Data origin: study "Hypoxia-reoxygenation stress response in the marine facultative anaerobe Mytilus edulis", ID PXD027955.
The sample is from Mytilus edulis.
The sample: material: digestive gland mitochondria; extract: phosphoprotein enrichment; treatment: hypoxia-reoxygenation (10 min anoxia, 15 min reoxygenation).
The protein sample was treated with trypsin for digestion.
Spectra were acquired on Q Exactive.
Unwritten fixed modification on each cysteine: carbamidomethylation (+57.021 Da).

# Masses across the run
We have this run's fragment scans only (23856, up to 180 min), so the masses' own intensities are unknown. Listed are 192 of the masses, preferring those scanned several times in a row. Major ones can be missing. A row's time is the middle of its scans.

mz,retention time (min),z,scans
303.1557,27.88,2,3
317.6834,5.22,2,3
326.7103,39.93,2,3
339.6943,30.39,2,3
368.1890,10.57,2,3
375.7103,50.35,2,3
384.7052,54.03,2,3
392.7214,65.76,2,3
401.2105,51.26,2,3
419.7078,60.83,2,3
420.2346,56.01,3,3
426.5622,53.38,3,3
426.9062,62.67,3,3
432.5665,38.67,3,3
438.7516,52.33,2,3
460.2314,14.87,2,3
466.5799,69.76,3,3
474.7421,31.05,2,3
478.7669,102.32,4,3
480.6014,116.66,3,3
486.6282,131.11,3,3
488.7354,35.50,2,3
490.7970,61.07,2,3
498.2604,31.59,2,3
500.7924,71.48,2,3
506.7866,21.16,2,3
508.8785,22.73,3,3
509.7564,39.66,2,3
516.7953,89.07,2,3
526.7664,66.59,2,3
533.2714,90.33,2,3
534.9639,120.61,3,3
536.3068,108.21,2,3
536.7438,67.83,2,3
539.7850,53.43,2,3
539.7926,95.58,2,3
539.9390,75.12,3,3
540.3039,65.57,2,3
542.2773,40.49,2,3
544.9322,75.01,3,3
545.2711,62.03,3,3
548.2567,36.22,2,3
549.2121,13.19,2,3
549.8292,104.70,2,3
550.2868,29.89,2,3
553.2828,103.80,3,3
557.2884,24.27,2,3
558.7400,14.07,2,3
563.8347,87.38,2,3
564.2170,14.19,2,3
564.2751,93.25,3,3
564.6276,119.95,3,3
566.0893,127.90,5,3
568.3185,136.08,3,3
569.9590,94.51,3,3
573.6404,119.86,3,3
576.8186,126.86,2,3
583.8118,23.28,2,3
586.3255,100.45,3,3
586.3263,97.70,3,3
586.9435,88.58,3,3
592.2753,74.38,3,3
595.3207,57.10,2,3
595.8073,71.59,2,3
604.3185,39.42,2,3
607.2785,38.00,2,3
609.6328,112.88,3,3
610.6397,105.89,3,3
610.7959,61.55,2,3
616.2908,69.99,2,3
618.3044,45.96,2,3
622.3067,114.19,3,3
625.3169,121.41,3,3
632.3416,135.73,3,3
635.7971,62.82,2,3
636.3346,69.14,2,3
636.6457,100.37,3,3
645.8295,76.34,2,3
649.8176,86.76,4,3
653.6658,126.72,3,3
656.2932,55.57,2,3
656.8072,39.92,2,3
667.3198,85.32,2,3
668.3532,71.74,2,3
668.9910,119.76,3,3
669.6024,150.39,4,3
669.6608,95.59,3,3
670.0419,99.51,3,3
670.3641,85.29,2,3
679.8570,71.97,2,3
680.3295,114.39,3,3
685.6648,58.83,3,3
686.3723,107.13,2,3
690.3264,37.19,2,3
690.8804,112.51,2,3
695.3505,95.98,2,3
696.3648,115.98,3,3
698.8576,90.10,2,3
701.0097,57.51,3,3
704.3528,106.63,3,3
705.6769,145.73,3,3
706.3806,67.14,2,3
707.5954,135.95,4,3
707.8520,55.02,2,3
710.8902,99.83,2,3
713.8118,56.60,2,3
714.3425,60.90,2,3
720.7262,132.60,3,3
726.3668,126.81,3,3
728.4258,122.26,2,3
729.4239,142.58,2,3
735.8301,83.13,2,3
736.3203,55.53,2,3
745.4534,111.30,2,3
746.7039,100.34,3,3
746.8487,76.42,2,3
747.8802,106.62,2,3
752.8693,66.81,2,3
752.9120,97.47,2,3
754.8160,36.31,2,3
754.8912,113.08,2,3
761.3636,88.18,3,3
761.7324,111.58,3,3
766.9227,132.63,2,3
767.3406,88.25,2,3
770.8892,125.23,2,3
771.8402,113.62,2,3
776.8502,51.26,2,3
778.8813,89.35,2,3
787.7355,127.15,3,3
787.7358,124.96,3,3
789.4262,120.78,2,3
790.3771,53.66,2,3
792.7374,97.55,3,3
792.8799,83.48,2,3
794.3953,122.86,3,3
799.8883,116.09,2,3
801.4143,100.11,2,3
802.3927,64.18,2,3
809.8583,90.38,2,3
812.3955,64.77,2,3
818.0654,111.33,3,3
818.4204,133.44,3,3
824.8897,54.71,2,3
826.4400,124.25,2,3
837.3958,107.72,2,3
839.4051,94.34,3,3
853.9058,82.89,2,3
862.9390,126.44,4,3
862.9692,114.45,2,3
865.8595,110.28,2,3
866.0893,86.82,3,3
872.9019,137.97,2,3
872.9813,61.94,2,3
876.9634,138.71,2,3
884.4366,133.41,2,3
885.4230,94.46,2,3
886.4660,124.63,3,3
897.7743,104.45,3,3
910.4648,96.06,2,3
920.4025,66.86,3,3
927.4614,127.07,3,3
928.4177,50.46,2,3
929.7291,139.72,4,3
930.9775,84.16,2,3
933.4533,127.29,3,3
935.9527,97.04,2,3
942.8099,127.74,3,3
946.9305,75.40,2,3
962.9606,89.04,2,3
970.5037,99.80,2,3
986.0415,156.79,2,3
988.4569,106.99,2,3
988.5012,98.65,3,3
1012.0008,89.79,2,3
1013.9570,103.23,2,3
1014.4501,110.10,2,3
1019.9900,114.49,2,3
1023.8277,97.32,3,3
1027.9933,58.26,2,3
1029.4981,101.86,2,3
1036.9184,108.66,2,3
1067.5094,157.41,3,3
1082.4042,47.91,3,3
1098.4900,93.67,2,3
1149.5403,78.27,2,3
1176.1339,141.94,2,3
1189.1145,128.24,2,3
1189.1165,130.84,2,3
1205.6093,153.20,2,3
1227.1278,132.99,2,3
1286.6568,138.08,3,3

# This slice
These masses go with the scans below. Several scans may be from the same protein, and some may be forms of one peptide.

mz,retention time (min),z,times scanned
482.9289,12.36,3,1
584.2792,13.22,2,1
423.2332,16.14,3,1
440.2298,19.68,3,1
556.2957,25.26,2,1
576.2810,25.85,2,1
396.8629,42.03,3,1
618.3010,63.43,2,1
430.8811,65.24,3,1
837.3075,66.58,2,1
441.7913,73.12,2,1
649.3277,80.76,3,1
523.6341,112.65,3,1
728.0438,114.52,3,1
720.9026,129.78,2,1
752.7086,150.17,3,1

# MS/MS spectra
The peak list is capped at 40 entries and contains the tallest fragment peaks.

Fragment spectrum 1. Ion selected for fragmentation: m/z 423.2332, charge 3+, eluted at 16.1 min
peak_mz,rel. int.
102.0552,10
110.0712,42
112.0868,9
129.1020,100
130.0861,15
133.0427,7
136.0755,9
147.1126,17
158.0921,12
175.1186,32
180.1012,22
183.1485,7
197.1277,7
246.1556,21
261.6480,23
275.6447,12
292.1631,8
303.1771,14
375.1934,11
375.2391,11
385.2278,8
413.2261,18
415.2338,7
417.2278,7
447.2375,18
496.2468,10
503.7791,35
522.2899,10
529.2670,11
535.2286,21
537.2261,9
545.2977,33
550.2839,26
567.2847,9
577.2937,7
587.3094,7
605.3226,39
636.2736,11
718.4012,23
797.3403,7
Top hit: RQQHLTELSR - 0.99
From: Septin (MEDL_22122, A0A8S3RF37)
Annotated peaks:
110.0712  imm. H
605.3226  y(5)
503.7791  b(8)²⁺
175.1186  y(1)
550.2839  b(4)
718.4012  y(6)
447.2375  b(7)²⁺
413.2261  b(3)
275.6447  b(4)²⁺
158.0921  y(1)-NH3
375.2391  y(3)
522.2899  a(4)
102.0552  imm. E
112.0868  imm. R-NH3
385.2278  a(3)
587.3094  y(5)-H2O
417.2278  precursor-H2O³⁺

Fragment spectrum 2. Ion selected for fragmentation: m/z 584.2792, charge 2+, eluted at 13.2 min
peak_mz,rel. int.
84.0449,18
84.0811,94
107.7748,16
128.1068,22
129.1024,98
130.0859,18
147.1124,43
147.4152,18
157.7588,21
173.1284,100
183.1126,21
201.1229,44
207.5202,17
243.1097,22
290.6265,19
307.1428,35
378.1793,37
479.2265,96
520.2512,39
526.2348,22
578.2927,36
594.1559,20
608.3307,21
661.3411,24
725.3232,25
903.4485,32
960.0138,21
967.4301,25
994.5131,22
Top hit: VTNQM[Oxidation]VTACK - 0.99
From: DNAH (MEDL_47557, A0A8S3TML9)
Annotated peaks:
173.1284  a(2)
129.1024  y(1)-H2O
479.2265  y(4)
84.0811  imm. K-NH3
201.1229  b(2)
147.1124  y(1)
378.1793  y(3)
578.2927  y(5)
307.1428  y(2)
967.4301  y(8)
725.3232  y(6)
526.2348  y(9)-NH3²⁺
243.1097  internal NQ
183.1126  b(2)-H2O
84.0449  imm. Q-NH3
130.0859  y(1)-NH3

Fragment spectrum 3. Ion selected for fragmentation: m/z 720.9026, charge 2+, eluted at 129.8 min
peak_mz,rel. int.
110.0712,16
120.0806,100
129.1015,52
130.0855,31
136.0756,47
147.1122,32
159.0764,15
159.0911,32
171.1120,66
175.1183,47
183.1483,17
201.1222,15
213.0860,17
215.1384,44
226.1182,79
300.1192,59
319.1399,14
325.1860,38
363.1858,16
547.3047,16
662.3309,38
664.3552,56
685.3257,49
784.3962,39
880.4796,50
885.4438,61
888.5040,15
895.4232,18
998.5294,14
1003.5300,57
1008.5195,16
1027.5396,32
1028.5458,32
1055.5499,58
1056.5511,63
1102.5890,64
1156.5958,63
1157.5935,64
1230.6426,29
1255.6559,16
Top hit: LPQVDLIDALTDK - 0.99
From: Thioredoxin domain-containing protein (MEDL_39395, A0A8S3T5W7)
Annotated peaks:
1102.5890  y(10)
1003.5300  y(9)
664.3552  y(12)²⁺
129.1015  y(1)-H2O
325.1860  internal PQV
662.3309  y(6)
147.1122  y(1)
130.0855  y(1)-NH3
1230.6426  y(11)
183.1483  a(2)
547.3047  y(5)
363.1858  y(3)
888.5040  y(8)
Probably mixed in: VALTGLTVAEYFR/2 at m/z 720.40, with b(2) 171.1120, y(1) 175.1183, y(5) 685.3257, y(6) 784.3962, y(7) 885.4438, y(8) 998.5294, y(9) 1055.5499, y(10) 1156.5958

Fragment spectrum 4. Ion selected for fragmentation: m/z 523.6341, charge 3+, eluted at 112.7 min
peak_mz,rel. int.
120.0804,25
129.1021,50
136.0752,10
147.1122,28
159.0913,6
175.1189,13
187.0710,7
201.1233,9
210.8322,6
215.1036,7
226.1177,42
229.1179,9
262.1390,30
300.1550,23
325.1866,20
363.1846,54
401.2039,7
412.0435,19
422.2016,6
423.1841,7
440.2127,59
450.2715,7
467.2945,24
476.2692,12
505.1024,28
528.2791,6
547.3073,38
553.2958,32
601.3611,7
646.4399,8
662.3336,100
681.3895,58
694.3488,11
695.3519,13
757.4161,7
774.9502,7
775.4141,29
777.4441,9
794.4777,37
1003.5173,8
Relative to scan 3, this peptide measures about 128.09 Da heavier. The peaks in common include that scan's y(1), y(3), y(5), y(6) and y(9).
Top hit: KLPQVDLIDALTDK - 0.99
From: Thioredoxin domain-containing protein (MEDL_39395, A0A8S3T5W7)
Annotated peaks:
662.3336  y(6)
440.2127  internal PQVD
681.3895  b(6)
363.1846  y(3)
129.1021  y(1)-H2O
226.1177  internal PQ
547.3073  y(5)
794.4777  b(7)
553.2958  internal PQVDL
262.1390  y(2)
775.4141  y(7)
147.1122  y(1)
467.2945  b(4)
300.1550  internal IDA
325.1866  internal PQV
476.2692  y(4)
201.1233  internal DL-CO
229.1179  internal DL
777.4441  b(7)-NH3
1003.5173  y(9)
450.2715  b(4)-NH3
401.2039  internal DALT
215.1036  internal VD
187.0710  internal DA

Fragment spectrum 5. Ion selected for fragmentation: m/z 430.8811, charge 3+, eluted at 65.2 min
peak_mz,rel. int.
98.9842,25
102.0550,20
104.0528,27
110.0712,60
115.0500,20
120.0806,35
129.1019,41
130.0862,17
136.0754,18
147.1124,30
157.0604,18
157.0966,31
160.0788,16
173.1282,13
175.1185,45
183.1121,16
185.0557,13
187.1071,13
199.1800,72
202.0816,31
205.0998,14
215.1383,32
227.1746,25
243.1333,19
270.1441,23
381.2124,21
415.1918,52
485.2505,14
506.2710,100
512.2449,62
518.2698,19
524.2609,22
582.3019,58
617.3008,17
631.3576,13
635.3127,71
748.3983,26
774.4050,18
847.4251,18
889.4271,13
Top hit: SNLETDLHFSK - 0.99
From: SLC37A1_2 (MEDL_52844, A0A8S3UAH7)
Annotated peaks:
110.0712  imm. H
129.1019  y(1)-H2O
120.0806  imm. F
202.0816  b(2)
147.1124  y(1)
381.2124  y(3)
102.0550  imm. E
518.2698  y(4)
847.4251  y(7)
130.0862  y(1)-NH3
485.2505  internal LHFS
185.0557  b(2)-NH3
631.3576  y(5)

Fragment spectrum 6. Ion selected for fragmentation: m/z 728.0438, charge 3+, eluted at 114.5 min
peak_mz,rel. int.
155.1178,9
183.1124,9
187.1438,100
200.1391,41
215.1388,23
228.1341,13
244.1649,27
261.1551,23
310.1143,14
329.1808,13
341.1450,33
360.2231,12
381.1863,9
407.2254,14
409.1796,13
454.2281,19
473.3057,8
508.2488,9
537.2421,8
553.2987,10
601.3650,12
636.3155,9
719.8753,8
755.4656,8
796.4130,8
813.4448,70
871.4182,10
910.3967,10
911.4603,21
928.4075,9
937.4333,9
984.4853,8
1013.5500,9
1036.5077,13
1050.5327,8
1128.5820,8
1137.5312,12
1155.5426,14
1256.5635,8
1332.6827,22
Top hit: TLNLN[Deamidated]GHVGFDSLPDQLVNK - 0.90
From: Septin (MEDL_22122, A0A8S3RF37)
Annotated peaks:
187.1438  a(2)
813.4448  y(7)
200.1391  internal LN-CO
341.1450  internal PDQ
215.1388  b(2)
261.1551  y(2)
1332.6827  y(12)
454.2281  b(9)²⁺
407.2254  y(7)²⁺
310.1143  internal N[Deamidated]GH
1036.5077  b(10)-H2O
228.1341  internal LN
329.1808  b(3)
409.1796  internal N[Deamidated]GHV
360.2231  y(3)
601.3650  y(5)
553.2987  internal PDQLV
1013.5500  y(9)
796.4130  y(7)-NH3
473.3057  y(4)
984.4853  y(18)²⁺
1128.5820  y(10)

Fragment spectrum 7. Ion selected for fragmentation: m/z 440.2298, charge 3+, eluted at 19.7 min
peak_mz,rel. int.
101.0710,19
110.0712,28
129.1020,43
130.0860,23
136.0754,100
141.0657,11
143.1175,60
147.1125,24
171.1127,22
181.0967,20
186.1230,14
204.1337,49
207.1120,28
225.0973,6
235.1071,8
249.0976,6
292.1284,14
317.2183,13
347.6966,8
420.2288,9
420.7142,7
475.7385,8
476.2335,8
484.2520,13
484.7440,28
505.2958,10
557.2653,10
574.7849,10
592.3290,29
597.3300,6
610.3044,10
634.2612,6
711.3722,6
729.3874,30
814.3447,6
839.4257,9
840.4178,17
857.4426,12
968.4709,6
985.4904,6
Top hit: VAYQQHSSTLGK - 0.99
From: Septin (MEDL_22122, A0A8S3RF37)
Annotated peaks:
136.0754  imm. Y
143.1175  a(2)
204.1337  y(2)
129.1020  y(1)-H2O
729.3874  y(7)
592.3290  y(6)
110.0712  imm. H
207.1120  internal AY-CO
484.7440  y(9)-NH3²⁺
147.1125  y(1)
130.0860  y(1)-NH3
171.1127  b(2)
101.0710  imm. Q
840.4178  y(8)-NH3
292.1284  internal YQ
186.1230  y(2)-H2O
484.2520  y(9)-H2O²⁺
317.2183  y(3)
857.4426  y(8)
505.2958  y(5)
610.3044  y(11)²⁺
574.7849  y(10)²⁺
839.4257  y(8)-H2O
235.1071  internal AY
420.7142  y(8)-NH3²⁺
225.0973  internal HS
968.4709  y(9)-NH3
711.3722  y(7)-H2O

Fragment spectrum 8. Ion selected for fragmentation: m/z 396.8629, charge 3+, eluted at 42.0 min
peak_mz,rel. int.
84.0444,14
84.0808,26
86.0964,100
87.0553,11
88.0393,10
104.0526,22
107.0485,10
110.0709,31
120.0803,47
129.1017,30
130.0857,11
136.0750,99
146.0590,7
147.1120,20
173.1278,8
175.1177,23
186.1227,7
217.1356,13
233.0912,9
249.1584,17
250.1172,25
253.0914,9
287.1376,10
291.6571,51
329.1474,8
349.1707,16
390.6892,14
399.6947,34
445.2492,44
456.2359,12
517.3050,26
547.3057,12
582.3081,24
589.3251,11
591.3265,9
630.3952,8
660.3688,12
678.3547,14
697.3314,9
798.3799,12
Top hit: NYITDHGVNR - 0.99
From: DNAH (MEDL_47557, A0A8S3TML9)
Annotated peaks:
86.0964  imm. L/I
136.0750  imm. Y
291.6571  y(5)²⁺
445.2492  y(4)
399.6947  y(7)²⁺
110.0709  imm. H
250.1172  a(2)
582.3081  y(5)
175.1177  y(1)
349.1707  y(6)²⁺
390.6892  y(7)-H2O²⁺
798.3799  y(7)
456.2359  y(8)²⁺
87.0553  a(1)
88.0393  imm. D
697.3314  y(6)
253.0914  internal DH

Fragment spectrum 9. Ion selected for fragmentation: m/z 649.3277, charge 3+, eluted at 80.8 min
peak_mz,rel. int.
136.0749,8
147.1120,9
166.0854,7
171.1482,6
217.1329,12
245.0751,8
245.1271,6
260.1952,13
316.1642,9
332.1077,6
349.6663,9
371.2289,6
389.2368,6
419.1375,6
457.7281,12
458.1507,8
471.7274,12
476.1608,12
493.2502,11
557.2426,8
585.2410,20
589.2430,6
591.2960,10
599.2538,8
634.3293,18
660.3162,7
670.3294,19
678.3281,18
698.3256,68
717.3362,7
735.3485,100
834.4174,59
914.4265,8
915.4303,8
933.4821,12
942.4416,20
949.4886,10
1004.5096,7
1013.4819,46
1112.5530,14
Top hit: VM[Oxidation]NSHLPFAVVGSSDEIK - 0.99
From: Septin (MEDL_22122, A0A8S3RF37)
Annotated peaks:
735.3485  y(7)
698.3256  b(6)
834.4174  y(8)
1013.4819  b(9)
585.2410  b(5)
942.4416  b(8)
670.3294  a(6)
634.3293  b(6)-CH4SO
678.3281  y(6)
1112.5530  b(10)
260.1952  y(2)
471.7274  b(8)²⁺
217.1329  internal PF-CO
933.4821  y(9)
949.4886  b(9)-CH4SO
591.2960  y(5)
147.1120  y(1)
349.6663  b(6)²⁺
316.1642  internal PFA
915.4303  y(17)-NH3²⁺
245.0751  internal DE
717.3362  y(7)-H2O
660.3162  y(6)-H2O
371.2289  y(3)-H2O
419.1375  internal SSDE
332.1077  internal SDE
245.1271  internal PF
389.2368  y(3)

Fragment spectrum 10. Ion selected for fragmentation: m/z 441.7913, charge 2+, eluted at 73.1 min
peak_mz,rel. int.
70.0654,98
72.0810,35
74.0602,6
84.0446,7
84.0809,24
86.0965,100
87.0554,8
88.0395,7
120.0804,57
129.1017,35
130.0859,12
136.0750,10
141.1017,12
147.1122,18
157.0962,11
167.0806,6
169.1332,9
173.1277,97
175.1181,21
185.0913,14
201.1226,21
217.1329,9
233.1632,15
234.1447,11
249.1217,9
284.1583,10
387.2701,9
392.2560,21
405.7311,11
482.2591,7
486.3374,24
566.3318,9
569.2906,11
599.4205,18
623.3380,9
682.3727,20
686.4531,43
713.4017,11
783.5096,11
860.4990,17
Top hit: VPSIVVLR - 0.99
From: Thioredoxin domain-containing protein (MEDL_39395, A0A8S3T5W7)
Annotated peaks:
86.0965  imm. L/I
70.0654  imm. P
173.1277  internal SI-CO
686.4531  y(6)
72.0810  imm. V
486.3374  y(4)
175.1181  y(1)
392.2560  y(7)²⁺
201.1226  internal SI
599.4205  y(5)
185.0913  internal PS
157.0962  internal PS-CO
783.5096  y(7)
284.1583  b(3)
387.2701  y(3)
169.1332  a(2)
167.0806  internal PS-H2O

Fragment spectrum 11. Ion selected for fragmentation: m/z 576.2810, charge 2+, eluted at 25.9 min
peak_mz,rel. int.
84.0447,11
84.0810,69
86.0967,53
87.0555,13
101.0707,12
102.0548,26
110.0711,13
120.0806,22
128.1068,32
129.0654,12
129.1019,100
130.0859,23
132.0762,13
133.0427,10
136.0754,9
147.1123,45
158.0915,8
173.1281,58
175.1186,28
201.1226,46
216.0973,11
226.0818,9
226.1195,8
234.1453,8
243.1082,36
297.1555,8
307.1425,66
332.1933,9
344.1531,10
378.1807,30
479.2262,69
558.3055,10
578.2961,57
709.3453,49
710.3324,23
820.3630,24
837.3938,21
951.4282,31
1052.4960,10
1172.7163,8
Relative to scan 2, this peptide measures about 16.00 Da lighter. The peaks in common include that scan's b(2), y(1), y(2), y(3), y(4) and y(5). Moved by the same mass: scan 2's y(8) to 951.4282.
Top hit: VTNQMVTACK - 0.99
From: DNAH (MEDL_47557, A0A8S3TML9)
Annotated peaks:
129.1019  y(1)-H2O
479.2262  y(4)
84.0810  imm. K-NH3
307.1425  y(2)
173.1281  a(2)
578.2961  y(5)
201.1226  b(2)
147.1123  y(1)
243.1082  internal NQ
951.4282  y(8)
378.1807  y(3)
820.3630  y(7)-NH3
130.0859  y(1)-NH3
837.3938  y(7)
87.0555  imm. N
101.0707  imm. Q
84.0447  imm. Q-NH3
216.0973  internal TN
133.0427  imm. C(cam)
344.1531  internal TNQ
297.1555  b(3)-H2O

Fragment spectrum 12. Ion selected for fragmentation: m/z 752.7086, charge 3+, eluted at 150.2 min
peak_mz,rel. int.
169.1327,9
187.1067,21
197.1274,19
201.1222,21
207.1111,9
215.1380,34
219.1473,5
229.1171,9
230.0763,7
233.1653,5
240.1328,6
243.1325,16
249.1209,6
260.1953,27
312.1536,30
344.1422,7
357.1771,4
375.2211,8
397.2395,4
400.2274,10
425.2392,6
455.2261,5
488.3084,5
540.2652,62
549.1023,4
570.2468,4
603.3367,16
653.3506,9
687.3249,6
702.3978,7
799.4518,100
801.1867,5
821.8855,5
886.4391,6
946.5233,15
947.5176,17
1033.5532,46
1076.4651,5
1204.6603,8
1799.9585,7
Top hit: ELFTDADNFGISFPVDLDIK - 0.90
From: Phospholipid scramblase (MEDL_49579, A0A8S3U0V9)
Annotated peaks:
799.4518  y(7)
540.2652  internal PVDLD
1033.5532  y(9)
215.1380  a(2)
312.1536  internal PVD
260.1953  y(2)
201.1222  internal IS
197.1274  internal PV
243.1325  b(2)
603.3367  y(5)
946.5233  y(8)
400.2274  y(7)²⁺
169.1327  internal PV-CO
229.1171  internal DL
653.3506  internal PVDLDI
375.2211  y(3)
230.0763  internal DN
344.1422  internal DLD
702.3978  y(6)
425.2392  internal PVDL
249.1209  internal FT
488.3084  y(4)

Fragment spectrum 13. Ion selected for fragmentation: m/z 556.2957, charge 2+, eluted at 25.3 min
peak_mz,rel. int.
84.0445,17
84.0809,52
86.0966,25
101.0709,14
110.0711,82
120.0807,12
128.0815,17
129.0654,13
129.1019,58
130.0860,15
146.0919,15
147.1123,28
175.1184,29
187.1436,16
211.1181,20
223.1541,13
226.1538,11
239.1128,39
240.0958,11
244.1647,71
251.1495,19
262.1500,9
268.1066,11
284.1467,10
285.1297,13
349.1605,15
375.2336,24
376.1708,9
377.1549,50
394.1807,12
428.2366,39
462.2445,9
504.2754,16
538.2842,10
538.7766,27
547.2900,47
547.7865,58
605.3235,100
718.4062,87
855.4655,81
Against scan 1, this peptide measures about 156.10 Da lighter. Shared peaks include that scan's y(1), y(3), y(5) and y(6). Moved by the same mass: scan 1's b(4) to 394.1807 (b(3) here).
Top hit: QQHLTELSR - 0.99
From: Septin (MEDL_22122, A0A8S3RF37)
Annotated peaks:
605.3235  y(5)
718.4062  y(6)
110.0711  imm. H
855.4655  y(7)
547.7865  precursor-NH3²⁺
377.1549  b(3)-NH3
547.2900  precursor-H2O²⁺
428.2366  y(7)²⁺
239.1128  b(2)-H2O
175.1184  y(1)
86.0966  imm. L/I
375.2336  y(3)
251.1495  internal HL
84.0445  imm. E-H2O
504.2754  y(4)
101.0709  a(1)
223.1541  internal HL-CO
394.1807  b(3)
240.0958  b(2)-NH3
376.1708  b(3)-H2O
262.1500  y(2)

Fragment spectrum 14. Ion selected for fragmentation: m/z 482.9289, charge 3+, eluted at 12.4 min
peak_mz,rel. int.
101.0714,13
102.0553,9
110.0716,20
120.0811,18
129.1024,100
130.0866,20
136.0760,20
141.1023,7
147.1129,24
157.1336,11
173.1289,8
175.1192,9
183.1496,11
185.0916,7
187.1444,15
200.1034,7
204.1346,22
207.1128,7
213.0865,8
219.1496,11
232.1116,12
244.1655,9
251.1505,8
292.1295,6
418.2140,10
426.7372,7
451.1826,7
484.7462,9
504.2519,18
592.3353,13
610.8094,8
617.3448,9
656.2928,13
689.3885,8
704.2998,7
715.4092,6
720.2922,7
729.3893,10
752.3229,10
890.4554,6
Compared with scan 7, the neutral mass is about 128.10 Da heavier. Recurring here: scan 7's y(1), y(2), y(6) and y(7).
Top hit: KVAYQQHSSTLGK - 0.90
From: Septin (MEDL_22122, A0A8S3RF37)
Annotated peaks:
129.1024  y(1)-H2O
147.1129  y(1)
204.1346  y(2)
110.0716  imm. H
130.0866  y(1)-NH3
136.0760  imm. Y
101.0714  imm. Q
592.3353  y(6)
729.3893  y(7)
484.7462  y(9)-NH3²⁺
141.1023  b(3)-H2O²⁺

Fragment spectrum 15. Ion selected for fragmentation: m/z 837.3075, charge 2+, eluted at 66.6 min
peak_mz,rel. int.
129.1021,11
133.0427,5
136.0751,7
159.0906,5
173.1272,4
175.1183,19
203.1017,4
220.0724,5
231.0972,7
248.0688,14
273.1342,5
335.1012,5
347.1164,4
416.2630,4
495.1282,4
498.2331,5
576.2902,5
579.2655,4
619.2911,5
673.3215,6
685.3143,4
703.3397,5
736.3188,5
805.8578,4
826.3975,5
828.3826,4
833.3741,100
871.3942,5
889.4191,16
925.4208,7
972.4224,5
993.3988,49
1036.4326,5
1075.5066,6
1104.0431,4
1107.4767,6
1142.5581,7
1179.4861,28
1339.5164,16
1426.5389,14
Top hit: CSSCWCPCCLQR - 0.99
From: Phospholipid scramblase (MEDL_49579, A0A8S3U0V9)
Annotated peaks:
833.3741  y(6)
993.3988  y(7)
1179.4861  y(8)
175.1183  y(1)
1339.5164  y(9)
1426.5389  y(10)
248.0688  b(2)
576.2902  y(4)
736.3188  y(5)
133.0427  a(1)
159.0906  imm. W
220.0724  a(2)
335.1012  b(3)
347.1164  internal CW
416.2630  y(3)
495.1282  b(4)

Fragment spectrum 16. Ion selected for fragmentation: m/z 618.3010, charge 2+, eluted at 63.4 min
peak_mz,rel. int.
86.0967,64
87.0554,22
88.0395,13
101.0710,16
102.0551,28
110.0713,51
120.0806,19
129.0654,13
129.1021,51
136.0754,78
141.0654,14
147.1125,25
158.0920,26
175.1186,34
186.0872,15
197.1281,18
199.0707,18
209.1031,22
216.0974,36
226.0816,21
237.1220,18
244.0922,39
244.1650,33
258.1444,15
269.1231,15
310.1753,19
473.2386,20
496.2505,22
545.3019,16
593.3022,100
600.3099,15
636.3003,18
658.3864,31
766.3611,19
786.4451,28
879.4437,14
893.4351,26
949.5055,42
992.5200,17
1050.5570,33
Top hit: NEVSAVYYYK - 0.99
From: Thioredoxin domain-containing protein (MEDL_39395, A0A8S3T5W7)
Annotated peaks:
136.0754  imm. Y
129.1021  y(1)-H2O
244.0922  b(2)
216.0974  a(2)
102.0551  imm. E
893.4351  y(7)
147.1125  y(1)
87.0554  a(1)
226.0816  b(2)-H2O
473.2386  y(3)
310.1753  y(2)
636.3003  y(4)
258.1444  internal VSA
Probably mixed in: NATYQIQLER/2 at m/z 618.32, with y(1) 175.1186, b(2) 186.0872, y(4) 545.3019, y(5) 658.3864, y(6) 786.4451, y(7) 949.5055, y(8) 1050.5570

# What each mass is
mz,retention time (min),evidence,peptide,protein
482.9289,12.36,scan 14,KVAYQQHSSTLGK,Septin (A0A8S3RF37)
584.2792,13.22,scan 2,VTNQM[Oxidation]VTACK,DNAH (A0A8S3TML9)
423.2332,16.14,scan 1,RQQHLTELSR,Septin (A0A8S3RF37)
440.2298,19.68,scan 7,VAYQQHSSTLGK,Septin (A0A8S3RF37)
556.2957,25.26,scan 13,QQHLTELSR,Septin (A0A8S3RF37)
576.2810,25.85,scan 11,VTNQMVTACK,DNAH (A0A8S3TML9)
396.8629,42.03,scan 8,NYITDHGVNR,DNAH (A0A8S3TML9)
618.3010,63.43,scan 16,NEVSAVYYYK,Thioredoxin domain-containing protein (A0A8S3T5W7)
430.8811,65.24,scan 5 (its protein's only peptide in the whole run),SNLETDLHFSK,SLC37A1_2 (A0A8S3UAH7) (rests on one peptide)
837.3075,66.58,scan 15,CSSCWCPCCLQR,Phospholipid scramblase (A0A8S3U0V9)
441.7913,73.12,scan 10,VPSIVVLR,Thioredoxin domain-containing protein (A0A8S3T5W7)
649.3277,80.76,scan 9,VM[Oxidation]NSHLPFAVVGSSDEIK,Septin (A0A8S3RF37)
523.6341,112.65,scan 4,KLPQVDLIDALTDK,Thioredoxin domain-containing protein (A0A8S3T5W7)
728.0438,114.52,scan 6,TLNLN[Deamidated]GHVGFDSLPDQLVNK,Septin (A0A8S3RF37)
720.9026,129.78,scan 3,LPQVDLIDALTDK,Thioredoxin domain-containing protein (A0A8S3T5W7)
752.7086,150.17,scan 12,ELFTDADNFGISFPVDLDIK,Phospholipid scramblase (A0A8S3U0V9)

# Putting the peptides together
- Scans 1, 6, 7, 9, 13 and 14: 6 peptides of Septin (MEDL_22122, A0A8S3RF37). These scans cover residues 50-69, 227-244, 323-332 and 395-407 of its 411 residues.
- Scans 2, 8 and 11: 2 peptides of DNAH (MEDL_47557, A0A8S3TML9). These scans cover residues 247-266 of its 404 residues.
- Scans 3, 4, 10 and 16: 4 peptides of Thioredoxin domain-containing protein (MEDL_39395, A0A8S3T5W7). These scans cover residues 17-26, 378-391 and 568-575 of its 864 residues.
- Scans 12 and 15: 2 peptides of Phospholipid scramblase (MEDL_49579, A0A8S3U0V9). These scans cover residues 128-139 and 250-269 of its 302 residues.